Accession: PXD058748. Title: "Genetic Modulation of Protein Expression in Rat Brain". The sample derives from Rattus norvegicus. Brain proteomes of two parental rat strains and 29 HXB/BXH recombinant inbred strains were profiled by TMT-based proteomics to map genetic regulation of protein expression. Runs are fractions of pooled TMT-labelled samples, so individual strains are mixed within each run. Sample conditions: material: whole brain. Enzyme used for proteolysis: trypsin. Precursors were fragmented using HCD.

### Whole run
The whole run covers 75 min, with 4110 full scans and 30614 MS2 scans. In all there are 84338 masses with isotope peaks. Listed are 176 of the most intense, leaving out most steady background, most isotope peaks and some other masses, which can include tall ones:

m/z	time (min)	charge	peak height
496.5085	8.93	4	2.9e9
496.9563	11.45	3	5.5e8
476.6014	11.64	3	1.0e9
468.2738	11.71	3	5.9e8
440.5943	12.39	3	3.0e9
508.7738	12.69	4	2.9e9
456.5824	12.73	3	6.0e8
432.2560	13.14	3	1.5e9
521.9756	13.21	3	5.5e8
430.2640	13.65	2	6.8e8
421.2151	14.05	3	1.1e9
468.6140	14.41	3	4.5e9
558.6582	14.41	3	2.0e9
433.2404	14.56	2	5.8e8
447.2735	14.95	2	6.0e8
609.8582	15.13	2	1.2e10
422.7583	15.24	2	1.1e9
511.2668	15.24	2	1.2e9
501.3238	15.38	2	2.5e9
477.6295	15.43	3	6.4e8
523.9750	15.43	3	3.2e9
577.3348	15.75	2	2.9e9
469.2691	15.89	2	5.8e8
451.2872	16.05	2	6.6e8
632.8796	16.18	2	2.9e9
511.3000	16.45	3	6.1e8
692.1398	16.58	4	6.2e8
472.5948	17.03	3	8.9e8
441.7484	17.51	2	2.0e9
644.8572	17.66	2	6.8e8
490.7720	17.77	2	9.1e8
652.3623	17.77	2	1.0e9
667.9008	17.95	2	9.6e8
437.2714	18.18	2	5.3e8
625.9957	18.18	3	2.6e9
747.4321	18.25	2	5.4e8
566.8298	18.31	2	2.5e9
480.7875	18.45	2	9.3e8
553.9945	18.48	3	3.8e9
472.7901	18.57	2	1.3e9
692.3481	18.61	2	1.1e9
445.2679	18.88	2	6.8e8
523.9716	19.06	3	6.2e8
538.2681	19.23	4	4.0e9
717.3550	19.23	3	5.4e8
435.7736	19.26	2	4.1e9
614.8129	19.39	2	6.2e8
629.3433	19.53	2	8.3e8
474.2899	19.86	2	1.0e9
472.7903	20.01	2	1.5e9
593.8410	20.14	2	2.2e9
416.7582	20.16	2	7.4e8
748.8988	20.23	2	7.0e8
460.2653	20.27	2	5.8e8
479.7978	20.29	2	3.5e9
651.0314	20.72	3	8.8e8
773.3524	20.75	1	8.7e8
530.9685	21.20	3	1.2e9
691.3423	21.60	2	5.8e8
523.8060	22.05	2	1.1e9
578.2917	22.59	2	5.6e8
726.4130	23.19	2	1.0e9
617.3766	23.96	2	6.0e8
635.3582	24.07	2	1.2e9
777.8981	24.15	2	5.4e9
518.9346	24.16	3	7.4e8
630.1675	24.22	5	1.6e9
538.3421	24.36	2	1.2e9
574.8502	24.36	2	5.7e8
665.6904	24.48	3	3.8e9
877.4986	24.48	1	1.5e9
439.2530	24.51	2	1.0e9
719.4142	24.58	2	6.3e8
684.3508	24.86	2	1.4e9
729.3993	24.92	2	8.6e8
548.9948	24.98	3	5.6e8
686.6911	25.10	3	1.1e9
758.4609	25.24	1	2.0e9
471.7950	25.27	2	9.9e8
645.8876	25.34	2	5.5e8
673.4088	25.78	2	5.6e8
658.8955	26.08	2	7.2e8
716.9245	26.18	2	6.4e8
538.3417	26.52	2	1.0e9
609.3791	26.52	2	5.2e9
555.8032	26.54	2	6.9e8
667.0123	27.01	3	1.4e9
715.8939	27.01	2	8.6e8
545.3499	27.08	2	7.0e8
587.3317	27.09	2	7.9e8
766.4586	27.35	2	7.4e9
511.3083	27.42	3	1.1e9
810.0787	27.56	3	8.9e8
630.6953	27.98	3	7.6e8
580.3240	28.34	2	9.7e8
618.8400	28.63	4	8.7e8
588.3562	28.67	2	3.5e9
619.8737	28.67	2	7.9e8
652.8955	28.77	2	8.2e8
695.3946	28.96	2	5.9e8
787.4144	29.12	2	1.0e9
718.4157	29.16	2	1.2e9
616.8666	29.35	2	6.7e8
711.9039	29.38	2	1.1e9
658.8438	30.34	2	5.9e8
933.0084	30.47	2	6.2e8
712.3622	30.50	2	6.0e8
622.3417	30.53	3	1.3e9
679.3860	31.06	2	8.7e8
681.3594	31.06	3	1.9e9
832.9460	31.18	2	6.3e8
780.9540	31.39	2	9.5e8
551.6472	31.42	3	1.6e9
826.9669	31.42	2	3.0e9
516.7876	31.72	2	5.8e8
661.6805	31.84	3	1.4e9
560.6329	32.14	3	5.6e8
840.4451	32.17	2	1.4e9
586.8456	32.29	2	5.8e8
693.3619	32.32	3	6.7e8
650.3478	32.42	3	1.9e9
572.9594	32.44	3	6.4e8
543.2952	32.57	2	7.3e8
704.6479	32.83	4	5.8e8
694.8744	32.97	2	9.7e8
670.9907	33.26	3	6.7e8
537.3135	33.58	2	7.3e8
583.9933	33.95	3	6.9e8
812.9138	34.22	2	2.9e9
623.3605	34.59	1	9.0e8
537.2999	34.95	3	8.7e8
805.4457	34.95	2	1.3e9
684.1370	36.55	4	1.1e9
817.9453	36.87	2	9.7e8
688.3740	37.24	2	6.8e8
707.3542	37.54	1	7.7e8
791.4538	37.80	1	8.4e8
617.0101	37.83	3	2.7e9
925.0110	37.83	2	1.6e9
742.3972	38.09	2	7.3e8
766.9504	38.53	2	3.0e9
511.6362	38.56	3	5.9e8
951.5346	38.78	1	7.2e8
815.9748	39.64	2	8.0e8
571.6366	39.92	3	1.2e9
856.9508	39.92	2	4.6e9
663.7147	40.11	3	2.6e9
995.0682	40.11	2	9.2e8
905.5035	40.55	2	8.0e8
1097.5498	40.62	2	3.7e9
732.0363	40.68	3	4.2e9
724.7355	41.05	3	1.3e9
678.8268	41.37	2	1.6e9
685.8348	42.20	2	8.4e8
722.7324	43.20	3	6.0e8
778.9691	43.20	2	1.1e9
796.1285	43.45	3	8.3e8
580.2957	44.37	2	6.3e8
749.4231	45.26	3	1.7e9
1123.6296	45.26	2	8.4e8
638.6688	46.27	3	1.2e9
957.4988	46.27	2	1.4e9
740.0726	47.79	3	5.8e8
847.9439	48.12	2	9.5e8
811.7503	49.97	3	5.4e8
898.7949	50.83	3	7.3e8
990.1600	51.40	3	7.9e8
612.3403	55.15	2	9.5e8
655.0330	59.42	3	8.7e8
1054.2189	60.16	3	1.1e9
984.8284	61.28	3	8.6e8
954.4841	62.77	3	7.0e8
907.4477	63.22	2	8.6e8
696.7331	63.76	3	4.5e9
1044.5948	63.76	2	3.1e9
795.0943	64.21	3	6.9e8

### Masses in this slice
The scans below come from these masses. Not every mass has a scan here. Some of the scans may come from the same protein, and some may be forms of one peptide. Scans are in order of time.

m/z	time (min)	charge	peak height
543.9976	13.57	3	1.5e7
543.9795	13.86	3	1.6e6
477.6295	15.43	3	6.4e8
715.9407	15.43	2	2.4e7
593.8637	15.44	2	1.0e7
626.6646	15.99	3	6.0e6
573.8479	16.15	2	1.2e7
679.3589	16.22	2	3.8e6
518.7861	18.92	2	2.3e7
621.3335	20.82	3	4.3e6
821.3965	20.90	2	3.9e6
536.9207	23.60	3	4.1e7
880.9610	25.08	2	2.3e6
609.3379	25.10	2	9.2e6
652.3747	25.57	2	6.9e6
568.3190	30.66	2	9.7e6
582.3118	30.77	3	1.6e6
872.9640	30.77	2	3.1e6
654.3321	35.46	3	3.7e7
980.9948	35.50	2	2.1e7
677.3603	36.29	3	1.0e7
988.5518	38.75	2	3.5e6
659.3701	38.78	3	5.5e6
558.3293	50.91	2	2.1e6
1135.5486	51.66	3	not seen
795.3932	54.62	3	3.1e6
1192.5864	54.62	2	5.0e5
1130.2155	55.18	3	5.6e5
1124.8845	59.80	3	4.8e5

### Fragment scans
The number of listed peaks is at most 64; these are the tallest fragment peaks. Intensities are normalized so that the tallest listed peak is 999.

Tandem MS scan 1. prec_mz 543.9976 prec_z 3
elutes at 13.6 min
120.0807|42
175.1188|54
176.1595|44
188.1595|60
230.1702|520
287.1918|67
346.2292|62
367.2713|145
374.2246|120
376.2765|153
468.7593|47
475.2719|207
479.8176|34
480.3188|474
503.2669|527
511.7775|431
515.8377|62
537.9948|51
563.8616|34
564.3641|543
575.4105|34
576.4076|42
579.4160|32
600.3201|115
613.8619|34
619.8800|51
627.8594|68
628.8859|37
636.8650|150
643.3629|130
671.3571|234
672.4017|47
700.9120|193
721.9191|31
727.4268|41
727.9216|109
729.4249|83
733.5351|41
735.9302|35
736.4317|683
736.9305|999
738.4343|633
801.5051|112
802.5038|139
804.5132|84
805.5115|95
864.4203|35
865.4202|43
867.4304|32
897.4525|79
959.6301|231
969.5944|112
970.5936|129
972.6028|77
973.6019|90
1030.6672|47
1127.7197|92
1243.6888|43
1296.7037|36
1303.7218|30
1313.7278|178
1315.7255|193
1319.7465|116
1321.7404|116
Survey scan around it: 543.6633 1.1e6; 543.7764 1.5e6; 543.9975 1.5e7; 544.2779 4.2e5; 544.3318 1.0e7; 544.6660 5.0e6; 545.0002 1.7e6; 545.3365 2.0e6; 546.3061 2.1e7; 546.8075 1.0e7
Potential peptides:
1. (tmt)-GSEPAPEK(tmt)K(tmt) [99%]
Protein: Small ArfGAP2 (Smap2, A0A8J8XM71)
What each peak is:
| m/z | ion |
|---|---|
| 230.1702 | tag ion |
| 287.1918 | b1 |
| 346.2292 | a2 |
| 367.2713 | y2++ |
| 374.2246 | b2 |
| 376.2765 | y1 |
| 475.2719 | a3 |
| 480.3188 | y4++ |
| 503.2669 | b3 |
| 515.8377 | y5++ |
| 537.9948 | precursor-H2O+++ |
| 564.3641 | y6++ |
| 600.3201 | b4 |
| 619.8800 | y7-H2O++ |
| 627.8594 | b8++ |
| 628.8859 | y7++ |
| 643.3629 | a5 |
| 671.3571 | b5 |
| 672.4017 | y8++ |
| 733.5351 | y2 |
| 897.4525 | b7 |
| 959.6301 | y4 |
| 1030.6672 | y5 |
| 1127.7197 | y6 |

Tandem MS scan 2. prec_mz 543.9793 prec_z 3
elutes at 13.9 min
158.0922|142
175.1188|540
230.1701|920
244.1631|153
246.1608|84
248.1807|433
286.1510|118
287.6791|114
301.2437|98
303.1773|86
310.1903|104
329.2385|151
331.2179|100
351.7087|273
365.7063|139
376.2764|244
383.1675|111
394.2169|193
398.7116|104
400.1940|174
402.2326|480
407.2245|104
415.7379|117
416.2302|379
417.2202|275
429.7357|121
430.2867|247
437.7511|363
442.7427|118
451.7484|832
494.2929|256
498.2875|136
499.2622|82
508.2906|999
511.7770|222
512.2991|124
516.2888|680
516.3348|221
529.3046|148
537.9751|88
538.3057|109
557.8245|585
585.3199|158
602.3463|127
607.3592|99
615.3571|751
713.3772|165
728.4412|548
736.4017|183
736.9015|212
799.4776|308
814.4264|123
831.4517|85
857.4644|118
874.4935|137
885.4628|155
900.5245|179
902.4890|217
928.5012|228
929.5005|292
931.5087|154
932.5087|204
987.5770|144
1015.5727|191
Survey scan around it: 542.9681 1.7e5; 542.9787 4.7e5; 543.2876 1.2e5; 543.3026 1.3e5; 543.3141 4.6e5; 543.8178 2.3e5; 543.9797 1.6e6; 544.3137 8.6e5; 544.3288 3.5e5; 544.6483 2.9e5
Potential peptides:
1. (tmt)-RESQTALVVNQR [99%]
Protein: Transmembrane protein 100 (Tmem100, Q569C0)
What each peak is:
| m/z | ion |
|---|---|
| 158.0922 | y1-NH3 |
| 175.1188 | y1 |
| 230.1701 | tag ion |
| 286.1510 | y2-NH3 |
| 303.1773 | y2 |
| 365.7063 | b4++ |
| 400.1940 | y3-NH3 |
| 407.2245 | b5-H2O++ |
| 416.2302 | b5++ |
| 417.2202 | y3 |
| 442.7427 | b6-H2O++ |
| 451.7484 | b6++ |
| 498.2875 | b2-NH3 |
| 499.2622 | y4-NH3 |
| 508.2906 | b7++ |
| 516.2888 | y4 |
| 537.9751 | precursor-H2O+++ |
| 538.3057 | precursor-NH3+++ |
| 557.8245 | b8++ |
| 585.3199 | b3-NH3 |
| 602.3463 | b3 |
| 607.3592 | b9++ |
| 615.3571 | y5 |
| 713.3772 | b4-NH3 |
| 728.4412 | y6 |
| 799.4776 | y7 |
| 814.4264 | b5-NH3 |
| 831.4517 | b5 |
| 874.4935 | a6 |
| 885.4628 | b6-NH3 |
| 900.5245 | y8 |
| 902.4890 | b6 |
| 987.5770 | a7 |
| 1015.5727 | b7 |

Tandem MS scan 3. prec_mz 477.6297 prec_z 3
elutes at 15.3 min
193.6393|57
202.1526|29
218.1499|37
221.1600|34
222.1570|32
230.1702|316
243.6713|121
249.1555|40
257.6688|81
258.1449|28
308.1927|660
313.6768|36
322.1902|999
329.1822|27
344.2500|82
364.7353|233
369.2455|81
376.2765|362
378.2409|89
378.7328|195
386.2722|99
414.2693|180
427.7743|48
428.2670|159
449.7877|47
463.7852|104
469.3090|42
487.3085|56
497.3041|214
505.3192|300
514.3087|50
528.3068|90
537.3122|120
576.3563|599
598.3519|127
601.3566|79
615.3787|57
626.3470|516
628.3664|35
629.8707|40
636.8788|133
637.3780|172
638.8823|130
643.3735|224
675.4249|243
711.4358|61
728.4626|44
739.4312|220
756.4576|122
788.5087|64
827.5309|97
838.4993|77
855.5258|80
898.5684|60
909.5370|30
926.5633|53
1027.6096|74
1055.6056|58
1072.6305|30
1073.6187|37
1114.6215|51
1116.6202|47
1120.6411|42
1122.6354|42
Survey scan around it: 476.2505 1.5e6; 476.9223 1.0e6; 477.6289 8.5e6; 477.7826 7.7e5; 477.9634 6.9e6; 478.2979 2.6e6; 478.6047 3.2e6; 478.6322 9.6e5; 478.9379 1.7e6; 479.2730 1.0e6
Potential peptides:
1. (tmt)-RQEIVAEK(tmt) [99%]
Protein: Coronin (Coro1c, A6J220)
What each peak is:
| m/z | ion |
|---|---|
| 193.6393 | b1++ |
| 230.1702 | tag ion |
| 249.1555 | b2-NH3++ |
| 257.6688 | b2++ |
| 313.6768 | b3-NH3++ |
| 322.1902 | b3++ |
| 376.2765 | y1 |
| 378.7328 | b4++ |
| 386.2722 | b1 |
| 428.2670 | b5++ |
| 463.7852 | b6++ |
| 487.3085 | y2-H2O |
| 497.3041 | b2-NH3 |
| 505.3192 | y2 |
| 514.3087 | y7-H2O++ |
| 528.3068 | b7++ |
| 576.3563 | y3 |
| 615.3787 | a3 |
| 626.3470 | b3-NH3 |
| 643.3735 | b3 |
| 675.4249 | y4 |
| 728.4626 | a4 |
| 739.4312 | b4-NH3 |
| 756.4576 | b4 |
| 788.5087 | y5 |
| 827.5309 | a5 |
| 838.4993 | b5-NH3 |
| 855.5258 | b5 |
| 898.5684 | a6 |
| 909.5370 | b6-NH3 |
| 926.5633 | b6 |
| 1027.6096 | y7-H2O |
| 1055.6056 | b7 |

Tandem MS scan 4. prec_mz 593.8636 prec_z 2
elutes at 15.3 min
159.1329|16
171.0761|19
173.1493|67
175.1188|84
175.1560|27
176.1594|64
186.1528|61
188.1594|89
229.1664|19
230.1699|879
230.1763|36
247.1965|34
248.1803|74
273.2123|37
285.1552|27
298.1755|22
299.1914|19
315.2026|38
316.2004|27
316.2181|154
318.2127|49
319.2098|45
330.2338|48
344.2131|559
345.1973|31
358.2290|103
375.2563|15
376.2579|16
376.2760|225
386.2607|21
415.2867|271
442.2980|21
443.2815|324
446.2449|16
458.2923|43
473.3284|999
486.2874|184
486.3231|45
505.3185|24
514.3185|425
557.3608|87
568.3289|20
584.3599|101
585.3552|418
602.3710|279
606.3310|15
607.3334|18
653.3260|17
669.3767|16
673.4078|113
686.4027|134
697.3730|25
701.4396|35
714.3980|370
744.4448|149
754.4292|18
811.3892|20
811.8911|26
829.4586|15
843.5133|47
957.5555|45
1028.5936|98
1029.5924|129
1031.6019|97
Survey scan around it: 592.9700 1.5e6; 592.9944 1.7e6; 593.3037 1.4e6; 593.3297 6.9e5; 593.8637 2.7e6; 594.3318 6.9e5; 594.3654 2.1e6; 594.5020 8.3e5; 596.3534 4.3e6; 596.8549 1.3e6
Potential peptides:
1. (tmt)-NVAAEPK(tmt) [99%]
Protein: BAG family molecular chaperone regulator 3 (Bag3, A6IA08)
What each peak is:
| m/z | ion |
|---|---|
| 230.1699 | tag ion |
| 316.2181 | a1 |
| 344.2131 | b1 |
| 376.2760 | y1 |
| 415.2867 | a2 |
| 443.2815 | b2 |
| 473.3284 | y2 |
| 486.3231 | a3 |
| 514.3185 | b3 |
| 557.3608 | a4 |
| 568.3289 | b4-NH3 |
| 584.3599 | y3-H2O |
| 585.3552 | b4 |
| 602.3710 | y3 |
| 673.4078 | y4 |
| 686.4027 | a5 |
| 697.3730 | b5-NH3 |
| 714.3980 | b5 |
| 744.4448 | y5 |
| 843.5133 | y6 |

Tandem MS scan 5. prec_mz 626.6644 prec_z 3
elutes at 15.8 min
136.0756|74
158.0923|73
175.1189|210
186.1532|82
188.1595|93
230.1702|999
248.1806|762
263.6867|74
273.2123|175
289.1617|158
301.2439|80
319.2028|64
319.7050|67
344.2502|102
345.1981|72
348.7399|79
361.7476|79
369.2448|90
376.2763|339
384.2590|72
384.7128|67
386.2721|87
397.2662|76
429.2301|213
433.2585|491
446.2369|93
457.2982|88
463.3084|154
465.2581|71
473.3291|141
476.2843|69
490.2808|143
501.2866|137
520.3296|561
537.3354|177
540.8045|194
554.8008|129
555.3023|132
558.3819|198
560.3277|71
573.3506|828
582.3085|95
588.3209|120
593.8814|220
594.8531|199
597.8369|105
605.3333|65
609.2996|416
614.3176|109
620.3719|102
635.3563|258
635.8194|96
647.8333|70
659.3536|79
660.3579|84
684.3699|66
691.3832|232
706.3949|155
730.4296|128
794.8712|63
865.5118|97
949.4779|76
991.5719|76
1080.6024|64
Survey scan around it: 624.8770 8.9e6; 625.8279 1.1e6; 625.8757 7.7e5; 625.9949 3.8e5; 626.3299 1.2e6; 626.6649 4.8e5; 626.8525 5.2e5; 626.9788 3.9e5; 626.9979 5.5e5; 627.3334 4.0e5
Potential peptides:
1. (tmt)-RPAM(ox)LDNEADGSK(tmt) [99%]
Protein: Ubiquitin carboxyl-terminal hydrolase 7 (Usp7, A0A8I5ZZJ8)
What each peak is:
| m/z | ion |
|---|---|
| 230.1702 | tag ion |
| 376.2763 | y1 |
| 386.2721 | b1 |
| 463.3084 | y2 |
| 465.2581 | b6++ |
| 520.3296 | y3 |
| 537.3354 | b3-NH3 |
| 605.3333 | precursor-CH4SO+++ |
| 635.3563 | y4 |
| 684.3699 | b4-NH3 |
| 706.3949 | y5 |
| 865.5118 | b6-CH4SO |
| 949.4779 | y7 |

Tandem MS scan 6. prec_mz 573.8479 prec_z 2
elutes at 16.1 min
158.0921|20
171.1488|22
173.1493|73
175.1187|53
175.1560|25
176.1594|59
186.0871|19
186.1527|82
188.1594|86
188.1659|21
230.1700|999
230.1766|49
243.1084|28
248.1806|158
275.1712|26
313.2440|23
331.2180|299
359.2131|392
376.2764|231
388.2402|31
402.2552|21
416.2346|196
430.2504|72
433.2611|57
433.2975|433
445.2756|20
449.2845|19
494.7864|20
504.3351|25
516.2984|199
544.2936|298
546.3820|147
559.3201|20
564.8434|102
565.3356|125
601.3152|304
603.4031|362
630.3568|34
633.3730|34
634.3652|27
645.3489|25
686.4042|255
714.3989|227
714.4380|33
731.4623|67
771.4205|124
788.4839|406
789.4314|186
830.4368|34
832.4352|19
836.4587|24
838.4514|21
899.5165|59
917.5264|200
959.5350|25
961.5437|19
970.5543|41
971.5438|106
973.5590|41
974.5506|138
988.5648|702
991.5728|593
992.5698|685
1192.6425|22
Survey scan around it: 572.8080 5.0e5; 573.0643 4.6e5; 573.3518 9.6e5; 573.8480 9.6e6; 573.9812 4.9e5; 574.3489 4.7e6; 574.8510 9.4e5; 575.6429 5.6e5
Potential peptides:
1. (tmt)-EGQGLGK(tmt) [99%]
Protein: Splicing factor 45 (Rbm17, Q6AY02)
What each peak is:
| m/z | ion |
|---|---|
| 158.0921 | GQ-CO internal |
| 186.0871 | GQ internal |
| 230.1700 | tag ion |
| 243.1084 | GQG internal |
| 331.2180 | a1 |
| 359.2131 | b1 |
| 376.2764 | y1 |
| 388.2402 | a2 |
| 416.2346 | b2 |
| 433.2975 | y2 |
| 516.2984 | a3 |
| 544.2936 | b3 |
| 546.3820 | y3 |
| 564.8434 | precursor-H2O++ |
| 565.3356 | precursor-NH3++ |
| 601.3152 | b4 |
| 603.4031 | y4 |
| 686.4042 | a5 |
| 714.3989 | b5 |
| 714.4380 | y5-NH3 |
| 731.4623 | y5 |
| 771.4205 | b6 |
| 788.4839 | y6 |

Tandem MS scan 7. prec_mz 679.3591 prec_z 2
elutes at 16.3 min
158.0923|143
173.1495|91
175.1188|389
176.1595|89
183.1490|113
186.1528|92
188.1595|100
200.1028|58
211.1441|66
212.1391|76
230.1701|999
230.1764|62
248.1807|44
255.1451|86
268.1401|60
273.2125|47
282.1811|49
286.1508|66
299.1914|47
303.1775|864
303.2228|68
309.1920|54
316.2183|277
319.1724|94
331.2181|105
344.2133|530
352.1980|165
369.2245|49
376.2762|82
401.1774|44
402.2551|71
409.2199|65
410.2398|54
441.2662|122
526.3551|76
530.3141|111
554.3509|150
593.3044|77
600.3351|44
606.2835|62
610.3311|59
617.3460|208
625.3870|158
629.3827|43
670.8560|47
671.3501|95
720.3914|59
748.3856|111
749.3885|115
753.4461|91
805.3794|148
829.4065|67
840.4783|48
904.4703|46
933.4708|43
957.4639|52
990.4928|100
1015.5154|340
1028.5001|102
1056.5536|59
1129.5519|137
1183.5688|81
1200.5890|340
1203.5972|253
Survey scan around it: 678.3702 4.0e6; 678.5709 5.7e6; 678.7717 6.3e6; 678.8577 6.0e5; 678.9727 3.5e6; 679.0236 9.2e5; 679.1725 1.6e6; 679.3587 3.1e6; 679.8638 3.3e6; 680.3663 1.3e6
Potential peptides:
1. (tmt)-TAQSMPSGPPR [99%]
Protein: Receptor-type tyrosine-protein phosphatase F (Q4JFC6)
What each peak is:
| m/z | ion |
|---|---|
| 158.0923 | y1-NH3 |
| 175.1188 | y1 |
| 230.1701 | tag ion |
| 255.1451 | y2-NH3 |
| 303.2228 | a1 |
| 331.2181 | b1 |
| 352.1980 | y3-NH3 |
| 369.2245 | y3 |
| 402.2551 | b2 |
| 409.2199 | y4-NH3 |
| 530.3141 | b3 |
| 593.3044 | y6-NH3 |
| 610.3311 | y6 |
| 617.3460 | b4 |
| 720.3914 | a5 |
| 748.3856 | b5 |
Likely interfering peptide: (tmt)-NPIAQSTDGAR (2+, m/z 679.86): y3 303.1775, b2 441.2662, b3 554.3509, y6 606.2835, b4 625.3870, b5 753.4461, y8 805.3794, b6 840.4783, y10 1015.5154, b8 1056.5536

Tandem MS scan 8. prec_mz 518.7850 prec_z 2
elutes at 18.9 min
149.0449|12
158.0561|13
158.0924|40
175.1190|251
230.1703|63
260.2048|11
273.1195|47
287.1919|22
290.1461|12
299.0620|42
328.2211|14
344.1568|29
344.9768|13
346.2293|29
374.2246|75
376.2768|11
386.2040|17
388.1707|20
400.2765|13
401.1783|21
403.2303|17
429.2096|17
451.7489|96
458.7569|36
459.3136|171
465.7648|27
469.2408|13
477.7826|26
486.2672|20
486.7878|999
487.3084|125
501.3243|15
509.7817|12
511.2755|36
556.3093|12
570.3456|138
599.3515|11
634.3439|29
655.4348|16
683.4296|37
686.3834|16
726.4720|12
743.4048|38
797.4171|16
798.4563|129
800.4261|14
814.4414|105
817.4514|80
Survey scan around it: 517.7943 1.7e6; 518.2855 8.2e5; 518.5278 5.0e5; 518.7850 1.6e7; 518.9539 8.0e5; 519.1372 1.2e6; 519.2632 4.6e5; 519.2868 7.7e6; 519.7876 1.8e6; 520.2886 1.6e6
Potential peptides:
1. (tmt)-GSIM(ox)LDR [99%]
Protein: Electrogenic sodium bicarbonate cotransporter 1 (Slc4a4, Q9JI66)
What each peak is:
| m/z | ion |
|---|---|
| 158.0924 | y1-NH3 |
| 175.1190 | y1 |
| 230.1703 | tag ion |
| 273.1195 | y2-NH3 |
| 287.1919 | b1 |
| 290.1461 | y2 |
| 346.2293 | a2 |
| 374.2246 | b2 |
| 386.2040 | y3-NH3 |
| 403.2303 | y3 |
| 459.3136 | a3 |
| 486.2672 | y4-CH4SO |
| 486.7878 | precursor-CH4SO++ |
| 487.3084 | b3 |
| 509.7817 | precursor-H2O++ |
| 570.3456 | b4-CH4SO |
| 599.3515 | y5-CH4SO |
| 634.3439 | b4 |
| 683.4296 | b5-CH4SO |
| 686.3834 | y6-CH4SO |
| 798.4563 | b6-CH4SO |

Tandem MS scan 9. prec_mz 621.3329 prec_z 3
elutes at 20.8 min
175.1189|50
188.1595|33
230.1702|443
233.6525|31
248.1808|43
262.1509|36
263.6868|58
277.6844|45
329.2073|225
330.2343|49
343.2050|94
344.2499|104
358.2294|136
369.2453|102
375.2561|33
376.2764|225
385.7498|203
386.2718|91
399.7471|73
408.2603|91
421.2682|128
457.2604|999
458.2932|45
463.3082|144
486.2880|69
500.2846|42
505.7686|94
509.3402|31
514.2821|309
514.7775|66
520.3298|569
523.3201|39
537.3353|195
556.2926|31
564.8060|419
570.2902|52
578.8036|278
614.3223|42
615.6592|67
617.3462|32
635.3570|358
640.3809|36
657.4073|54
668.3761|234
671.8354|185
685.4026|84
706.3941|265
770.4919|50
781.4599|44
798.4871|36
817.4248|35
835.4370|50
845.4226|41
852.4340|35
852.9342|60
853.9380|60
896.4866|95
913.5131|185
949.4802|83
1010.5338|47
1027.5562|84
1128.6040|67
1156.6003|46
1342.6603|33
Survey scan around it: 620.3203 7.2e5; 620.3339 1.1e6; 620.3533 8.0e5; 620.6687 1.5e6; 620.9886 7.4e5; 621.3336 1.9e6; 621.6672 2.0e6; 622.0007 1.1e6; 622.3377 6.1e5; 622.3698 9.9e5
Relative to scan 5, the neutral mass is about 15.99 Da lighter. The peaks in common include scan 5's b1, y1, y2, y3, y4, y5 and y7. Moved by the same mass, divided by the ion's charge: that scan's b6++ to 457.2604.
Potential peptides:
1. (tmt)-RPAMLDNEADGSK(tmt) [99%]
Protein: Ubiquitin carboxyl-terminal hydrolase 7 (Usp7, A0A8I5ZZJ8)
What each peak is:
| m/z | ion |
|---|---|
| 230.1702 | tag ion |
| 233.6525 | b2-NH3++ |
| 277.6844 | b3++ |
| 343.2050 | b4++ |
| 376.2764 | y1 |
| 386.2718 | b1 |
| 399.7471 | b5++ |
| 457.2604 | b6++ |
| 463.3082 | y2 |
| 505.7686 | b7-NH3++ |
| 514.2821 | b7++ |
| 520.3298 | y3 |
| 537.3353 | b3-NH3 |
| 570.2902 | b8-NH3++ |
| 578.8036 | b8++ |
| 614.3223 | b9++ |
| 615.6592 | precursor-NH3+++ |
| 617.3462 | y4-H2O |
| 635.3570 | y4 |
| 657.4073 | a4 |
| 668.3761 | b4-NH3 |
| 671.8354 | b10++ |
| 685.4026 | b4 |
| 706.3941 | y5 |
| 770.4919 | a5 |
| 781.4599 | b5-NH3 |
| 798.4871 | b5 |
| 817.4248 | y6-H2O |
| 835.4370 | y6 |
| 896.4866 | b6-NH3 |
| 913.5131 | b6 |
| 949.4802 | y7 |
| 1010.5338 | b7-NH3 |
| 1027.5562 | b7 |
| 1128.6040 | a8 |
| 1156.6003 | b8 |
| 1342.6603 | b10 |

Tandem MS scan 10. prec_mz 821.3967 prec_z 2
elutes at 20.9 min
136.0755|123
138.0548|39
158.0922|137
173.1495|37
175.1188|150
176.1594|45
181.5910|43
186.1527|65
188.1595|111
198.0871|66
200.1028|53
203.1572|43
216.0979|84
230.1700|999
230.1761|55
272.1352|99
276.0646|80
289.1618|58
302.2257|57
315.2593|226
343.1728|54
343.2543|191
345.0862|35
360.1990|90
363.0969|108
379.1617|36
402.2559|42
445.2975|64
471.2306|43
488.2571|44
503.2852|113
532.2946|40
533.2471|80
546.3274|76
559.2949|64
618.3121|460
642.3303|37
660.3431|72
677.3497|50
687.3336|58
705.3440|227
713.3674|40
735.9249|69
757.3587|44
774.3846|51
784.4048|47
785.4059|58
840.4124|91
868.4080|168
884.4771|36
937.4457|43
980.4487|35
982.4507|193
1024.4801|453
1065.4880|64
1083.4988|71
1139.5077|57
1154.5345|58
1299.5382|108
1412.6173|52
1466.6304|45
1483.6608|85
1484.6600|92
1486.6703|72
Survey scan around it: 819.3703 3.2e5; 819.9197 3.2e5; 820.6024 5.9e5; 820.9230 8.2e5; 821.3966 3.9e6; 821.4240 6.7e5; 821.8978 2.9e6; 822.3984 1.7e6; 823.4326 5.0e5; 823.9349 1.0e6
Potential peptides:
1. (tmt)-LC(cam)DSYNTAQAGGR [99%]
Protein: RING finger and CHY zinc finger domain-containing protein 1 (Rchy1, A6KKB6)
What each peak is:
| m/z | ion |
|---|---|
| 136.0755 | immonium Y |
| 158.0922 | y1-NH3 |
| 175.1188 | y1 |
| 198.0871 | NT-H2O internal |
| 200.1028 | AQ internal |
| 216.0979 | NT internal |
| 230.1700 | tag ion |
| 272.1352 | y3-NH3 |
| 276.0646 | C(cam)D internal |
| 289.1618 | y3 |
| 315.2593 | a1 |
| 343.1728 | y4-NH3 |
| 343.2543 | b1 |
| 345.0862 | C(cam)DS-H2O internal |
| 360.1990 | y4 |
| 363.0969 | C(cam)DS internal |
| 379.1617 | YNT internal |
| 471.2306 | y5-NH3 |
| 488.2571 | y5 |
| 503.2852 | b2 |
| 559.2949 | y6 |
| 618.3121 | b3 |
| 642.3303 | y7-H2O |
| 660.3431 | y7 |
| 677.3497 | a4 |
| 687.3336 | b4-H2O |
| 705.3440 | b4 |
| 757.3587 | y8-NH3 |
| 774.3846 | y8 |
| 840.4124 | a5 |
| 868.4080 | b5 |
| 937.4457 | y9 |
| 982.4507 | b6 |
| 1024.4801 | y10 |
| 1065.4880 | b7-H2O |
| 1083.4988 | b7 |
| 1139.5077 | y11 |
| 1154.5345 | b8 |
| 1299.5382 | y12 |

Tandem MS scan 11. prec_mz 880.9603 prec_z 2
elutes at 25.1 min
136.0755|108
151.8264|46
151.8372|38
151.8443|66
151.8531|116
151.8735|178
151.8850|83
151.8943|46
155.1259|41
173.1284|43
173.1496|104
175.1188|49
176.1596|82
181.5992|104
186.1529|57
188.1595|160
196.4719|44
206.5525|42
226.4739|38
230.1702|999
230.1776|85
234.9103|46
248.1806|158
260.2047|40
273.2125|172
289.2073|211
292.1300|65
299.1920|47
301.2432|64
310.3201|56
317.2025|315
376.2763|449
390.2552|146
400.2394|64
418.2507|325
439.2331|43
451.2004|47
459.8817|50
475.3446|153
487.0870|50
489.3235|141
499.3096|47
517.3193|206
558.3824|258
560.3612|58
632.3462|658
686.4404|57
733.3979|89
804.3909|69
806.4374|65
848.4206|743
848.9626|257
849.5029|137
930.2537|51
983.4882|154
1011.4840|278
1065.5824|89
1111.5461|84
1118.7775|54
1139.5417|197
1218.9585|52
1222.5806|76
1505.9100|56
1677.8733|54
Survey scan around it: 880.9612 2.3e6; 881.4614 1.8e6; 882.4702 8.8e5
Potential peptides:
1. (tmt)-STVDTDYQM(ox)VK(tmt) [99%]
Protein: Adenosine deaminase (Ada, Q920P6)
What each peak is:
| m/z | ion |
|---|---|
| 136.0755 | immonium Y |
| 230.1702 | tag ion |
| 289.2073 | a1 |
| 292.1300 | YQ internal |
| 317.2025 | b1 |
| 376.2763 | y1 |
| 390.2552 | a2 |
| 400.2394 | b2-H2O |
| 418.2507 | b2 |
| 475.3446 | y2 |
| 489.3235 | a3 |
| 499.3096 | b3-H2O |
| 517.3193 | b3 |
| 558.3824 | y3-CH4SO |
| 632.3462 | b4 |
| 686.4404 | y4-CH4SO |
| 733.3979 | b5 |
| 848.4206 | b6 |
| 848.9626 | precursor-CH4SO++ |
| 849.5029 | y5-CH4SO |
| 983.4882 | a7 |
| 1011.4840 | b7 |
| 1065.5824 | y7-CH4SO |
| 1111.5461 | a8 |
| 1139.5417 | b8 |
| 1222.5806 | b9-CH4SO |

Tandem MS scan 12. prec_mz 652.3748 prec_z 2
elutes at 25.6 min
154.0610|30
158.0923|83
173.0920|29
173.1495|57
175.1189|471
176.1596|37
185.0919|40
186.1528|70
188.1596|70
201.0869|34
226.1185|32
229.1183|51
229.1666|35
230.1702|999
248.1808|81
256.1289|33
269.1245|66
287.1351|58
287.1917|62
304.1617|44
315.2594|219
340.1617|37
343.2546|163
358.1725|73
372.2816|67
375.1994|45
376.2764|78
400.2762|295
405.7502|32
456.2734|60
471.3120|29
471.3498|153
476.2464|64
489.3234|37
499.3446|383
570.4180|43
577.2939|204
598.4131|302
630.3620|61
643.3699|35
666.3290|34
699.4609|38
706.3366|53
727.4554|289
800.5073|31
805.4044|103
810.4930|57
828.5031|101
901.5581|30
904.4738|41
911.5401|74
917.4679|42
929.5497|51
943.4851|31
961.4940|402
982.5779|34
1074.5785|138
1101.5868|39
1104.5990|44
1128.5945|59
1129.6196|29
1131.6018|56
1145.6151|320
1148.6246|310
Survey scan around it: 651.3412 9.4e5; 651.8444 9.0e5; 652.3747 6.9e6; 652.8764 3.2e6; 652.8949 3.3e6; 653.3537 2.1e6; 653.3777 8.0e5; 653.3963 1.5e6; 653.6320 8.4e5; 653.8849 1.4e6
Potential peptides:
1. (tmt)-IGVVETTAER [99%]
Protein: Interferon-gamma-inducible GTPase Ifgga1 protein (RGD1309362, Q4V797)
What each peak is:
| m/z | ion |
|---|---|
| 158.0923 | y1-NH3 |
| 173.0920 | TA internal |
| 175.1189 | y1 |
| 201.0869 | AE internal |
| 229.1183 | VE internal |
| 230.1702 | tag ion |
| 287.1351 | y2-NH3 |
| 304.1617 | y2 |
| 315.2594 | a1 |
| 343.2546 | b1 |
| 358.1725 | y3-NH3 |
| 372.2816 | a2 |
| 375.1994 | y3 |
| 400.2762 | b2 |
| 471.3498 | a3 |
| 476.2464 | y4 |
| 499.3446 | b3 |
| 570.4180 | a4 |
| 577.2939 | y5 |
| 598.4131 | b4 |
| 643.3699 | precursor-H2O++ |
| 699.4609 | a5 |
| 706.3366 | y6 |
| 727.4554 | b5 |
| 800.5073 | a6 |
| 805.4044 | y7 |
| 810.4930 | b6-H2O |
| 828.5031 | b6 |
| 901.5581 | a7 |
| 904.4738 | y8 |
| 911.5401 | b7-H2O |
| 929.5497 | b7 |
| 943.4851 | y9-H2O |
| 961.4940 | y9 |
| 982.5779 | b8-H2O |

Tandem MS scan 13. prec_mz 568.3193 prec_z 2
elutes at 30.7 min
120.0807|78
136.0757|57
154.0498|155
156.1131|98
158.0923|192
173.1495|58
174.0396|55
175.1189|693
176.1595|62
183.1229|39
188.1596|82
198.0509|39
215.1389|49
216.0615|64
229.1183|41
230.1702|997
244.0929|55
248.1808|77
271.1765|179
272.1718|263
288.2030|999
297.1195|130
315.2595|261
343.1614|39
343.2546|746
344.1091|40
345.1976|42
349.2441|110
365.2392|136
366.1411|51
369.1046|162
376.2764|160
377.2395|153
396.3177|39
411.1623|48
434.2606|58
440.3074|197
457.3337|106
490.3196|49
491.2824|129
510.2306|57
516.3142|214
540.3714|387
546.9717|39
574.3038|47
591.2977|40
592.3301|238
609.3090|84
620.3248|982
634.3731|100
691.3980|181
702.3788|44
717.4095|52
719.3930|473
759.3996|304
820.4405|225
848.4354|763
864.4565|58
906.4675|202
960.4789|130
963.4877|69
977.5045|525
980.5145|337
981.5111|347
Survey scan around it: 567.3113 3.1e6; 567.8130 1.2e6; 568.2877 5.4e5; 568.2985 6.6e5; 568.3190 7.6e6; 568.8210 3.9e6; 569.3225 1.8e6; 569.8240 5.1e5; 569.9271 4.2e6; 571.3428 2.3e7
Potential peptides:
1. (tmt)-FGGEVELR [99%]
Protein: Ribose-5-phosphate isomerase (Rpia, D4A7L6)
What each peak is:
| m/z | ion |
|---|---|
| 120.0807 | immonium F |
| 158.0923 | y1-NH3 |
| 175.1189 | y1 |
| 229.1183 | EV internal |
| 230.1702 | tag ion |
| 244.0929 | GGE internal |
| 271.1765 | y2-NH3 |
| 288.2030 | y2 |
| 343.1614 | GGEV internal |
| 349.2441 | a1 |
| 377.2395 | b1 |
| 434.2606 | b2 |
| 491.2824 | b3 |
| 516.3142 | y4 |
| 592.3301 | a4 |
| 620.3248 | b4 |
| 691.3980 | a5 |
| 702.3788 | y6 |
| 719.3930 | b5 |
| 759.3996 | y7 |
| 820.4405 | a6 |
| 848.4354 | b6 |

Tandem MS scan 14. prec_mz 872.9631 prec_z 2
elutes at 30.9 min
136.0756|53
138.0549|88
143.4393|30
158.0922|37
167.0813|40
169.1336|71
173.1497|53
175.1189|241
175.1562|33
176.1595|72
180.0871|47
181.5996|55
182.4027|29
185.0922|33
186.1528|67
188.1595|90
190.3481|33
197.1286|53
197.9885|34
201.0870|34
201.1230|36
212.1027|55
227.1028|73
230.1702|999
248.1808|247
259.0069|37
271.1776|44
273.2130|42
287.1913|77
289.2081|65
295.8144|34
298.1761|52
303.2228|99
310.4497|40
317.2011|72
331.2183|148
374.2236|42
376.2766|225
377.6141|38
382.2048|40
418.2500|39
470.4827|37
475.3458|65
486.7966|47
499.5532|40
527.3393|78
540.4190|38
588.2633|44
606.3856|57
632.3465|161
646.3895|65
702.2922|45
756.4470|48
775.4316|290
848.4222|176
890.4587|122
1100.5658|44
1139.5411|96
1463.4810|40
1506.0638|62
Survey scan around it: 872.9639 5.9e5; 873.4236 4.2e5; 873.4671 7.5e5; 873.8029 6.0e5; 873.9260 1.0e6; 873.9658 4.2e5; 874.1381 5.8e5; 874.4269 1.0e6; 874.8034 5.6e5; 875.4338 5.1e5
Relative to scan 11, the neutral mass is about 15.99 Da lighter. Shared peaks include that scan's b1, b2, b4, b6, b8, y1 and y2.
Potential peptides:
1. (tmt)-STVDTDYQMVK(tmt) [99%]
Protein: Adenosine deaminase (Ada, Q920P6)
What each peak is:
| m/z | ion |
|---|---|
| 136.0756 | immonium Y |
| 230.1702 | tag ion |
| 289.2081 | a1 |
| 317.2011 | b1 |
| 376.2766 | y1 |
| 418.2500 | b2 |
| 475.3458 | y2 |
| 606.3856 | y3 |
| 632.3465 | b4 |
| 848.4222 | b6 |
| 1139.5411 | b8 |

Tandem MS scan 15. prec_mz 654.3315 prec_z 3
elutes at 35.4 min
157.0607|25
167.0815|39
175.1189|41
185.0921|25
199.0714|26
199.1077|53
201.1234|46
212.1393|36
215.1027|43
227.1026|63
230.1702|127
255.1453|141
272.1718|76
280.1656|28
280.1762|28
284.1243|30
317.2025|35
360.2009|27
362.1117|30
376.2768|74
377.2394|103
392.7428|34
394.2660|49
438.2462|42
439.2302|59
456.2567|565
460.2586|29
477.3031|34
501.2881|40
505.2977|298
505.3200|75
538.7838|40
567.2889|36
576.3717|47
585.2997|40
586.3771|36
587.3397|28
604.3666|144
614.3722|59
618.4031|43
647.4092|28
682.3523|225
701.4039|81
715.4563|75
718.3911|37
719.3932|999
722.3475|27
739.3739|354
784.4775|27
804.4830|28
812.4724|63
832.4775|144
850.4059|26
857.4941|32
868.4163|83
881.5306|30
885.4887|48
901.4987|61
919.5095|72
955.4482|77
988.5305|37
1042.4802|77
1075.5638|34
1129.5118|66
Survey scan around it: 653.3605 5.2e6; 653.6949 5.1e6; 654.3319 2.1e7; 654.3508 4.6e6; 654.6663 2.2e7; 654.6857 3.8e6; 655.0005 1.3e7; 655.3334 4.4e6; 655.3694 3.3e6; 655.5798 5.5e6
Potential peptides:
1. (tmt)-FQVDISSSEGPEPSPR [99%]
Protein: Serine/threonine-protein kinase BRSK1 (Brsk1, B2DD29)
What each peak is:
| m/z | ion |
|---|---|
| 167.0815 | PS-H2O internal |
| 175.1189 | y1 |
| 185.0921 | PS internal |
| 199.1077 | PE-CO internal |
| 201.1234 | IS internal |
| 215.1027 | VD internal |
| 227.1026 | PE internal |
| 230.1702 | tag ion |
| 255.1453 | y2-NH3 |
| 272.1718 | y2 |
| 284.1243 | EGP internal |
| 377.2394 | b1 |
| 438.2462 | y4-H2O |
| 439.2302 | y4-NH3 |
| 456.2567 | y4 |
| 477.3031 | a2 |
| 505.2977 | b2 |
| 567.2889 | y5-H2O |
| 576.3717 | a3 |
| 585.2997 | y5 |
| 587.3397 | b3-NH3 |
| 604.3666 | b3 |
| 682.3523 | y6 |
| 719.3932 | b4 |
| 722.3475 | y7-NH3 |
| 739.3739 | y7 |
| 804.4830 | a5 |
| 832.4775 | b5 |
| 850.4059 | y8-H2O |
| 868.4163 | y8 |
| 901.4987 | b6-H2O |
| 919.5095 | b6 |
| 955.4482 | y9 |
| 988.5305 | b7-H2O |
| 1042.4802 | y10 |
| 1075.5638 | b8-H2O |
| 1129.5118 | y11 |

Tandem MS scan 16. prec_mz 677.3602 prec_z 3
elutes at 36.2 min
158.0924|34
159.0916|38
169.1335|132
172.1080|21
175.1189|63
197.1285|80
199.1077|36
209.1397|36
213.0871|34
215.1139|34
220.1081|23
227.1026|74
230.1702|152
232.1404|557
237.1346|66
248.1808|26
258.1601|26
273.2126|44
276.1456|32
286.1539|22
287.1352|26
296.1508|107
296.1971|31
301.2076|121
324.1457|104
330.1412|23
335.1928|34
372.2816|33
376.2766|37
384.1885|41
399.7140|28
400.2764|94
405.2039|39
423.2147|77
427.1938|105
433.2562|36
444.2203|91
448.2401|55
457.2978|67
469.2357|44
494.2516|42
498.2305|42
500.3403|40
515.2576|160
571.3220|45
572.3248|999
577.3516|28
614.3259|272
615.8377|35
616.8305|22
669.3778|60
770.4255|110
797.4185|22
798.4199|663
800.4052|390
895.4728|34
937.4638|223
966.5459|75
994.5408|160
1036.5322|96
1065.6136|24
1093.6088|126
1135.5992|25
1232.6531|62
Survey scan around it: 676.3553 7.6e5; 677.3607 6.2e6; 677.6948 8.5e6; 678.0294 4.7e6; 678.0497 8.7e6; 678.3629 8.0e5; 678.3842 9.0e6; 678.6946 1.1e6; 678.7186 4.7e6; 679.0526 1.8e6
Potential peptides:
1. (tmt)-AVGDPEPVVHWVAPDGR [99%]
Protein: Leucine-rich repeat and fibronectin type III domain-containing protein 1 (Lrfn1, P0C7J6)
What each peak is:
| m/z | ion |
|---|---|
| 158.0924 | y1-NH3 |
| 159.0916 | immonium W |
| 169.1335 | PV-CO internal |
| 175.1189 | y1 |
| 197.1285 | PV internal |
| 199.1077 | PE-CO internal |
| 209.1397 | VH-CO internal |
| 213.0871 | DP internal |
| 215.1139 | y2-NH3 |
| 227.1026 | PE internal |
| 230.1702 | tag ion |
| 232.1404 | y2 |
| 237.1346 | VH internal |
| 258.1601 | WV-CO internal |
| 273.2126 | a1 |
| 286.1539 | WV internal |
| 296.1508 | HW-CO internal |
| 296.1971 | PVV internal |
| 301.2076 | b1 |
| 324.1457 | HW internal |
| 330.1412 | y3-NH3 |
| 372.2816 | a2 |
| 400.2764 | b2 |
| 423.2147 | VHW internal |
| 427.1938 | y4-NH3 |
| 433.2562 | PVVH internal |
| 444.2203 | y4 |
| 457.2978 | b3 |
| 469.2357 | y8++ |
| 494.2516 | HWVA internal |
| 498.2305 | y5-NH3 |
| 515.2576 | y5 |
| 572.3248 | b4 |
| 614.3259 | y6 |
| 615.8377 | b10++ |
| 616.8305 | y11++ |
| 669.3778 | b5 |
| 770.4255 | a6 |
| 798.4199 | b6 |
| 800.4052 | y7 |
| 895.4728 | b7 |
| 937.4638 | y8 |
| 966.5459 | a8 |
| 994.5408 | b8 |
| 1036.5322 | y9 |
| 1065.6136 | a9 |
| 1093.6088 | b9 |
| 1135.5992 | y10 |
| 1232.6531 | y11 |

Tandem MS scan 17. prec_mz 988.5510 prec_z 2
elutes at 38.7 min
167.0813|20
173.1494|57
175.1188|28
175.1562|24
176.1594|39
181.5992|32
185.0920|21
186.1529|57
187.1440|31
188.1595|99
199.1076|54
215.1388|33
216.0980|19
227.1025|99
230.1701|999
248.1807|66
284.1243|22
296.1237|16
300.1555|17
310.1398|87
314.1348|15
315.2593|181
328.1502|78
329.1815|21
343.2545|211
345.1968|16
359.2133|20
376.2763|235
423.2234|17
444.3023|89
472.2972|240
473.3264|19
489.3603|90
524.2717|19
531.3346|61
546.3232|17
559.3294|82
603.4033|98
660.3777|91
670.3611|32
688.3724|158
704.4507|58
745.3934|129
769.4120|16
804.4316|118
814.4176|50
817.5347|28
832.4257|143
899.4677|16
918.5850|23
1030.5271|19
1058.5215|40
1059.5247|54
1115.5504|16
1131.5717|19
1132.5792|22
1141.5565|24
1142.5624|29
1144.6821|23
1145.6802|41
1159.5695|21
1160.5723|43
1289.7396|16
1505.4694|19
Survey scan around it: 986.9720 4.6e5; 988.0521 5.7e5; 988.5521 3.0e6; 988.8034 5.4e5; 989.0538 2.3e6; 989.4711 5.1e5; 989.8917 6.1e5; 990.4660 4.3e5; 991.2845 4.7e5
Potential peptides:
1. (tmt)-LESEGSPETLTNLK(tmt) [99%]
Protein: Very-long-chain (3R)-3-hydroxyacyl-CoA dehydratase (Hacd3, A6J5D7)
What each peak is:
| m/z | ion |
|---|---|
| 167.0813 | SP-H2O internal |
| 185.0920 | SP internal |
| 187.1440 | TL-CO internal |
| 199.1076 | PE-CO internal |
| 215.1388 | TL internal |
| 216.0980 | TN internal |
| 227.1025 | PE internal |
| 230.1701 | tag ion |
| 296.1237 | SPE-H2O internal |
| 310.1398 | PET-H2O internal |
| 314.1348 | SPE internal |
| 315.2593 | a1 |
| 328.1502 | PET internal |
| 329.1815 | LTN internal |
| 343.2545 | b1 |
| 376.2763 | y1 |
| 444.3023 | a2 |
| 472.2972 | b2 |
| 489.3603 | y2 |
| 531.3346 | a3 |
| 559.3294 | b3 |
| 603.4033 | y3 |
| 660.3777 | a4 |
| 670.3611 | b4-H2O |
| 688.3724 | b4 |
| 704.4507 | y4 |
| 745.3934 | b5 |
| 804.4316 | a6 |
| 814.4176 | b6-H2O |
| 817.5347 | y5 |
| 832.4257 | b6 |
| 918.5850 | y6 |
| 1030.5271 | a8 |
| 1058.5215 | b8 |
| 1131.5717 | a9 |
| 1132.5792 | a9 M+1 |
| 1141.5565 | b9-H2O |
| 1142.5624 | b9-H2O M+1 |
| 1144.6821 | y8 |
| 1159.5695 | b9 |

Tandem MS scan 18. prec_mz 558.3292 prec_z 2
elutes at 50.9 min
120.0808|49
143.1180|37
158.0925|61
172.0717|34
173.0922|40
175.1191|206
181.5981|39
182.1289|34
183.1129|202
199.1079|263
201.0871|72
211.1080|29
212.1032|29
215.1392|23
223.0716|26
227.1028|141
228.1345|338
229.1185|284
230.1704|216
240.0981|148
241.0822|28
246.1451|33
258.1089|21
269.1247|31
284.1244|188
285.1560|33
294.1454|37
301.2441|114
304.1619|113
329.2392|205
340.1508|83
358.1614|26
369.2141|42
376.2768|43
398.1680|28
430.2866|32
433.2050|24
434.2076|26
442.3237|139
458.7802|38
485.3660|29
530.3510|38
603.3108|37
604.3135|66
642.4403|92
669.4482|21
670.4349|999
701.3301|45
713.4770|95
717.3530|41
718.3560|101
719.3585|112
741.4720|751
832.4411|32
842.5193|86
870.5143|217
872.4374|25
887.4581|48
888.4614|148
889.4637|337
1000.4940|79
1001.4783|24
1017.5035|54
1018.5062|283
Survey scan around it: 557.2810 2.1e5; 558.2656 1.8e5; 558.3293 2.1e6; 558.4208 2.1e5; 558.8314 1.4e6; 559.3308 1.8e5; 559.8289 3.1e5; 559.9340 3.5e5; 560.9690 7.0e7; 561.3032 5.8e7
Potential peptides:
1. (tmt)-VLDLAEQV [50%]
2. none of these [50%]
Protein: Splicing factor 45 (Rbm17, Q6AY02), if the peptide is right
What each peak is:
| m/z | ion |
|---|---|
| 228.1345 | y2-H2O |
| 229.1185 | y2-NH3 |
| 230.1704 | tag ion |
| 246.1451 | y2 |
| 301.2441 | a1 |
| 329.2392 | b1 |
| 358.1614 | y3-NH3 |
| 442.3237 | b2 |
| 642.4403 | a4 |
| 670.4349 | b4 |
| 713.4770 | a5 |
| 741.4720 | b5 |
| 842.5193 | a6 |
| 870.5143 | b6 |

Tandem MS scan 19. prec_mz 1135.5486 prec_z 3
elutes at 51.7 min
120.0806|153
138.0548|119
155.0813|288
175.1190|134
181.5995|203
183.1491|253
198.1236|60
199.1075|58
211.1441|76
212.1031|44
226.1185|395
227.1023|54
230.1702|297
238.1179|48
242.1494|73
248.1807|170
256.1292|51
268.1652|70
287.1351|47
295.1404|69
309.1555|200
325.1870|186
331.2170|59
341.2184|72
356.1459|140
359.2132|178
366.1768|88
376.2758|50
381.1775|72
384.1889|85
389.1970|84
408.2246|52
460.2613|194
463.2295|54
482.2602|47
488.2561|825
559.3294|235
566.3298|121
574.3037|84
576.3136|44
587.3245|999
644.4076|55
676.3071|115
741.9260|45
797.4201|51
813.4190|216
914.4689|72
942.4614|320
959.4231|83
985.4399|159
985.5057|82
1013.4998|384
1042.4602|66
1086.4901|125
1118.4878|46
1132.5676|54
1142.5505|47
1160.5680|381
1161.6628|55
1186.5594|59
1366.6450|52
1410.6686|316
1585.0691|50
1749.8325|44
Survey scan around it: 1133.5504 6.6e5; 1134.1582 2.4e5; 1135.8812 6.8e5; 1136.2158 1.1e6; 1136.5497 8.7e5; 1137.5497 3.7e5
Potential peptides:
1. (tmt)-EEVPEEAFPGATGPLLPQVTPM(ox)EASEM(ox)MR [40%]
2. (tmt)-EEVPEEAFPGATGPLLPQVTPM(ox)EASEMM(ox)R [35%]
3. (tmt)-EEVPEEAFPGATGPLLPQVTPMEASEM(ox)M(ox)R [10%]
Protein: Bcl2-like 13 (Bcl2l13, A0A8I6ABQ2)
What each peak is under the best match:
| m/z | ion |
|---|---|
| 120.0806 | immonium F |
| 155.0813 | PG internal |
| 175.1190 | y1 |
| 183.1491 | PL-CO internal |
| 198.1236 | PQ-CO internal |
| 199.1075 | TP internal |
| 211.1441 | PL internal |
| 226.1185 | PQ internal |
| 227.1023 | y3++ |
| 230.1702 | tag ion |
| 238.1179 | TGP-H2O internal |
| 256.1292 | TGP internal |
| 268.1652 | GPL internal |
| 287.1351 | GATG internal |
| 325.1870 | PQV internal |
| 331.2170 | a1 |
| 356.1459 | PEE internal |
| 359.2132 | b1 |
| 384.1889 | PGATG internal |
| 389.1970 | y3-CH4SO |
| 460.2613 | a2 |
| 488.2561 | b2 |
| 559.3294 | a3 |
| 587.3245 | b3 |
| 676.3071 | y6-CH4SO |
| 813.4190 | b5 |
| 914.4689 | a6 |
| 942.4614 | b6 |
| 985.5057 | a7 |
| 1013.4998 | b7 |
| 1132.5676 | a8 |
| 1142.5505 | b8-H2O |
| 1160.5680 | b8 |

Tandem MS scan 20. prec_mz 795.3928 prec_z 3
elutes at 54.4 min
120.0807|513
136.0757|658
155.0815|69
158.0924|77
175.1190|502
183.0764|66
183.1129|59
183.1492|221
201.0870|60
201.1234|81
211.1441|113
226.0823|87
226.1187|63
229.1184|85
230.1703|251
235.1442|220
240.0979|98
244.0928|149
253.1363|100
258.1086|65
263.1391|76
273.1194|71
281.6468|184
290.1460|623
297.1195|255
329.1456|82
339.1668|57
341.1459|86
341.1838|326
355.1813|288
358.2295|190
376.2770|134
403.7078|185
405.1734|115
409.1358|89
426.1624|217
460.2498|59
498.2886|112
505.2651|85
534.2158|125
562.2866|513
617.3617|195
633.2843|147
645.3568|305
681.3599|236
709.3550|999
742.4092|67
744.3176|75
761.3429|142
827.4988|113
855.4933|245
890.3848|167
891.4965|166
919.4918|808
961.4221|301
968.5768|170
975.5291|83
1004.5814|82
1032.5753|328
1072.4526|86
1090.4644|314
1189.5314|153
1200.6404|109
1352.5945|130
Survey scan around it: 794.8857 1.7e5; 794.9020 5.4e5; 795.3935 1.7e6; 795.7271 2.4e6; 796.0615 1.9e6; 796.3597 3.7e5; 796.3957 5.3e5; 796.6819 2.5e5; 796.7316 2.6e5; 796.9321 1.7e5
Potential peptides:
1. (tmt)-QM(ox)GFPLIYVEAEQVEDDR [99%]
Protein: Aminopeptidase (Npepps, F1M9V7)
What each peak is:
| m/z | ion |
|---|---|
| 120.0807 | immonium F |
| 136.0757 | immonium Y |
| 158.0924 | y1-NH3 |
| 175.1190 | y1 |
| 183.0764 | EA-H2O internal |
| 183.1492 | PL-CO internal |
| 201.0870 | EA internal |
| 201.1234 | VE-CO internal |
| 211.1441 | PL internal |
| 229.1184 | VE internal |
| 230.1703 | tag ion |
| 235.1442 | YV-CO internal |
| 240.0979 | EQ-H2O internal |
| 258.1086 | EQ internal |
| 263.1391 | YV internal |
| 273.1194 | y2-NH3 |
| 290.1460 | y2 |
| 329.1456 | AEQ internal |
| 358.2295 | b1 |
| 405.1734 | y3 |
| 498.2886 | b3-CH4SO |
| 505.2651 | b2 |
| 534.2158 | y4 |
| 562.2866 | b3 |
| 633.2843 | y5 |
| 645.3568 | b4-CH4SO |
| 681.3599 | a4 |
| 709.3550 | b4 |
| 742.4092 | b5-CH4SO |
| 744.3176 | y6-NH3 |
| 761.3429 | y6 |
| 855.4933 | b6-CH4SO |
| 890.3848 | y7 |
| 891.4965 | a6 |
| 919.4918 | b6 |
| 961.4221 | y8 |
| 968.5768 | b7-CH4SO |
| 1004.5814 | a7 |
| 1032.5753 | b7 |
| 1072.4526 | y9-H2O |
| 1090.4644 | y9 |
| 1189.5314 | y10 |
| 1352.5945 | y11 |

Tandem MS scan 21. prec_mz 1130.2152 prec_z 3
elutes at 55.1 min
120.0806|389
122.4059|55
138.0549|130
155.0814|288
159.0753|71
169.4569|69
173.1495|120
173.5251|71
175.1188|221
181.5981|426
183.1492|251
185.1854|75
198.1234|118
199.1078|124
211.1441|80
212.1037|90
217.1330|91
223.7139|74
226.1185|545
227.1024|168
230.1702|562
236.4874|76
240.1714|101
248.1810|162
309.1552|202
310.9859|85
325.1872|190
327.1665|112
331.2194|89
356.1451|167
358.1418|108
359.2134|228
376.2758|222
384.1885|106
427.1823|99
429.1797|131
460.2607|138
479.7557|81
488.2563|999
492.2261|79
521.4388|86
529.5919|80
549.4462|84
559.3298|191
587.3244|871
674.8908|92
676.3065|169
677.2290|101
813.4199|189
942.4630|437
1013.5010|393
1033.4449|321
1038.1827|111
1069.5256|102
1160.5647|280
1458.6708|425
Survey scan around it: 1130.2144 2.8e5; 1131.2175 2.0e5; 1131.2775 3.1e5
Potential peptides:
1. (tmt)-EEVPEEAFPGATGPLLPQVTPM(ox)EASEMMR [45%]
2. (tmt)-EEVPEEAFPGATGPLLPQVTPMEASEM(ox)MR [25%]
3. (tmt)-EEVPEEAFPGATGPLLPQVTPMEASEMM(ox)R [20%]
Protein: Bcl2-like 13 (Bcl2l13, A0A8I6ABQ2)
What each peak is under the best match:
| m/z | ion |
|---|---|
| 120.0806 | immonium F |
| 175.1188 | y1 |
| 226.1185 | PGA internal |
| 230.1702 | tag ion |
| 325.1872 | PQV internal |
| 327.1665 | PGAT internal |
| 331.2194 | a1 |
| 356.1451 | PEE internal |
| 359.2134 | b1 |
| 384.1885 | PGATG internal |
| 427.1823 | y7++ |
| 460.2607 | a2 |
| 488.2563 | b2 |
| 559.3298 | a3 |
| 587.3244 | b3 |
| 813.4199 | b5 |
| 942.4630 | b6 |
| 1013.5010 | b7 |
| 1033.4449 | y9-CH4SO |
| 1160.5647 | b8 |
| 1458.6708 | y13-CH4SO |

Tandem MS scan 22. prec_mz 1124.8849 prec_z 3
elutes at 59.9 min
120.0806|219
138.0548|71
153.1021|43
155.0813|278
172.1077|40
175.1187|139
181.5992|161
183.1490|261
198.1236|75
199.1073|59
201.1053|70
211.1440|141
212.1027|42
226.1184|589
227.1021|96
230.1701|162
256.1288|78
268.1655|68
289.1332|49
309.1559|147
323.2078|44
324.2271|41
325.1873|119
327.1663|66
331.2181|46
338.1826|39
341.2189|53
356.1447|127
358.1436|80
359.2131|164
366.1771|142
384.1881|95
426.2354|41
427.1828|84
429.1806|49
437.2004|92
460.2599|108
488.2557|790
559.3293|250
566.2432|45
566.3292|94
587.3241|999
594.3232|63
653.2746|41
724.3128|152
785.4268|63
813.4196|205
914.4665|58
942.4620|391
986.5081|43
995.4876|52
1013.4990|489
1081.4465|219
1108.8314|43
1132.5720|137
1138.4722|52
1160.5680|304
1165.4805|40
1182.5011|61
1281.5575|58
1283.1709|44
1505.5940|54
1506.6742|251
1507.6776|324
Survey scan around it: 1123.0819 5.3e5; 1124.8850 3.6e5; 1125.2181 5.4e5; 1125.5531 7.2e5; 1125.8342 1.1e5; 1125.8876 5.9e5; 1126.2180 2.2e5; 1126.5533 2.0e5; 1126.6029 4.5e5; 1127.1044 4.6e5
Potential peptides:
1. (tmt)-EEVPEEAFPGATGPLLPQVTPMEASEMMR [99%]
Protein: Bcl2-like 13 (Bcl2l13, A0A8I6ABQ2)
What each peak is:
| m/z | ion |
|---|---|
| 120.0806 | immonium F |
| 155.0813 | PG internal |
| 175.1187 | y1 |
| 183.1490 | PL-CO internal |
| 198.1236 | PQ-CO internal |
| 199.1073 | TP internal |
| 211.1440 | PL internal |
| 226.1184 | PQ internal |
| 227.1021 | PE internal |
| 230.1701 | tag ion |
| 256.1288 | TGP internal |
| 268.1655 | GPL internal |
| 289.1332 | y2-NH3 |
| 324.2271 | PLL internal |
| 325.1873 | PQV internal |
| 327.1663 | PGAT internal |
| 331.2181 | a1 |
| 356.1447 | PEE internal |
| 358.1436 | PME internal |
| 359.2131 | b1 |
| 384.1881 | PGATG internal |
| 426.2354 | PQVT internal |
| 427.1828 | y7++ |
| 429.1806 | PMEA internal |
| 437.2004 | y3 |
| 460.2599 | a2 |
| 488.2557 | b2 |
| 559.3293 | a3 |
| 566.2432 | y4 |
| 587.3241 | b3 |
| 653.2746 | y5 |
| 724.3128 | y6 |
| 785.4268 | a5 |
| 813.4196 | b5 |
| 914.4665 | a6 |
| 942.4620 | b6 |
| 995.4876 | b7-H2O |
| 1013.4990 | b7 |
| 1081.4465 | y9 |
| 1132.5720 | a8 |
| 1160.5680 | b8 |
| 1182.5011 | y10 |
| 1281.5575 | y11 |
| 1506.6742 | y13 |
| 1507.6776 | y13 M+1 |

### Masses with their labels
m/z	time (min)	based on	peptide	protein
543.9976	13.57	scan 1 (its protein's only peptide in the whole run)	(tmt)-GSEPAPEK(tmt)K(tmt)	Smap2 (rests on one peptide)
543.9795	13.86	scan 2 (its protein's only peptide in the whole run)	(tmt)-RESQTALVVNQR	Tmem100 (rests on one peptide)
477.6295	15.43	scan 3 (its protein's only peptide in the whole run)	(tmt)-RQEIVAEK(tmt)	Coro1c (rests on one peptide)
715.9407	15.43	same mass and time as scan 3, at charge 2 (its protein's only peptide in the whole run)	(tmt)-RQEIVAEK(tmt)	Coro1c (rests on one peptide)
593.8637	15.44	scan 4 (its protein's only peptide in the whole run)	(tmt)-NVAAEPK(tmt)	Bag3 (rests on one peptide)
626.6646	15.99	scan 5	(tmt)-RPAM(ox)LDNEADGSK(tmt)	Usp7
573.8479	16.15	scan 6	(tmt)-EGQGLGK(tmt)	Rbm17
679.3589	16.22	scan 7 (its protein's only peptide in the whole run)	(tmt)-TAQSMPSGPPR	Receptor-type tyrosine-protein phosphatase F (Q4JFC6) (rests on one peptide)
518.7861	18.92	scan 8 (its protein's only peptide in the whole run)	(tmt)-GSIM(ox)LDR	Slc4a4 (rests on one peptide)
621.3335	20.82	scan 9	(tmt)-RPAMLDNEADGSK(tmt)	Usp7
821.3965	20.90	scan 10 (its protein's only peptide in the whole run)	(tmt)-LC(cam)DSYNTAQAGGR	Rchy1 (rests on one peptide)
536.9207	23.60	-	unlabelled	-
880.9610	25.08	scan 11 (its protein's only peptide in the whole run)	(tmt)-STVDTDYQM(ox)VK(tmt)	Ada (rests on one peptide)
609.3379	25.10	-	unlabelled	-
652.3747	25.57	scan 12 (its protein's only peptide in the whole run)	(tmt)-IGVVETTAER	Interferon-gamma-inducible GTPase Ifgga1 protein (Q4V797) (rests on one peptide)
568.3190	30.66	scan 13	(tmt)-FGGEVELR	Rpia
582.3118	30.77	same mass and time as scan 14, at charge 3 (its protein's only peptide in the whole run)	(tmt)-STVDTDYQMVK(tmt)	Ada (rests on one peptide)
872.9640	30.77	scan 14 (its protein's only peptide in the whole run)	(tmt)-STVDTDYQMVK(tmt)	Ada (rests on one peptide)
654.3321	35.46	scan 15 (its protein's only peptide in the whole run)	(tmt)-FQVDISSSEGPEPSPR	Brsk1 (rests on one peptide)
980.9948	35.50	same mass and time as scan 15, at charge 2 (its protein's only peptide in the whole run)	(tmt)-FQVDISSSEGPEPSPR	Brsk1 (rests on one peptide)
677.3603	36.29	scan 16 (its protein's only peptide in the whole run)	(tmt)-AVGDPEPVVHWVAPDGR	Lrfn1 (rests on one peptide)
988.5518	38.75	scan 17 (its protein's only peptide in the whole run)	(tmt)-LESEGSPETLTNLK(tmt)	Hacd3 (rests on one peptide)
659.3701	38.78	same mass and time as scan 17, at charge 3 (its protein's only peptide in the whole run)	(tmt)-LESEGSPETLTNLK(tmt)	Hacd3 (rests on one peptide)
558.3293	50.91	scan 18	(tmt)-VLDLAEQV (uncertain)	Rbm17, if the peptide is right
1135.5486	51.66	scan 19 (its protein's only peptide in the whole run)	(tmt)-EEVPEEAFPGATGPLLPQVTPM(ox)EASEM(ox)MR (site uncertain)	Bcl2l13 (rests on one peptide)
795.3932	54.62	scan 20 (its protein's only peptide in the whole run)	(tmt)-QM(ox)GFPLIYVEAEQVEDDR	Npepps (rests on one peptide)
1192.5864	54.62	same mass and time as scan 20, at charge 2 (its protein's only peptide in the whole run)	(tmt)-QM(ox)GFPLIYVEAEQVEDDR	Npepps (rests on one peptide)
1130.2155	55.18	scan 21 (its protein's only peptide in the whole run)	(tmt)-EEVPEEAFPGATGPLLPQVTPM(ox)EASEMMR (site uncertain)	Bcl2l13 (rests on one peptide)
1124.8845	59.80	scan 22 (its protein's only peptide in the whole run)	(tmt)-EEVPEEAFPGATGPLLPQVTPMEASEMMR	Bcl2l13 (rests on one peptide)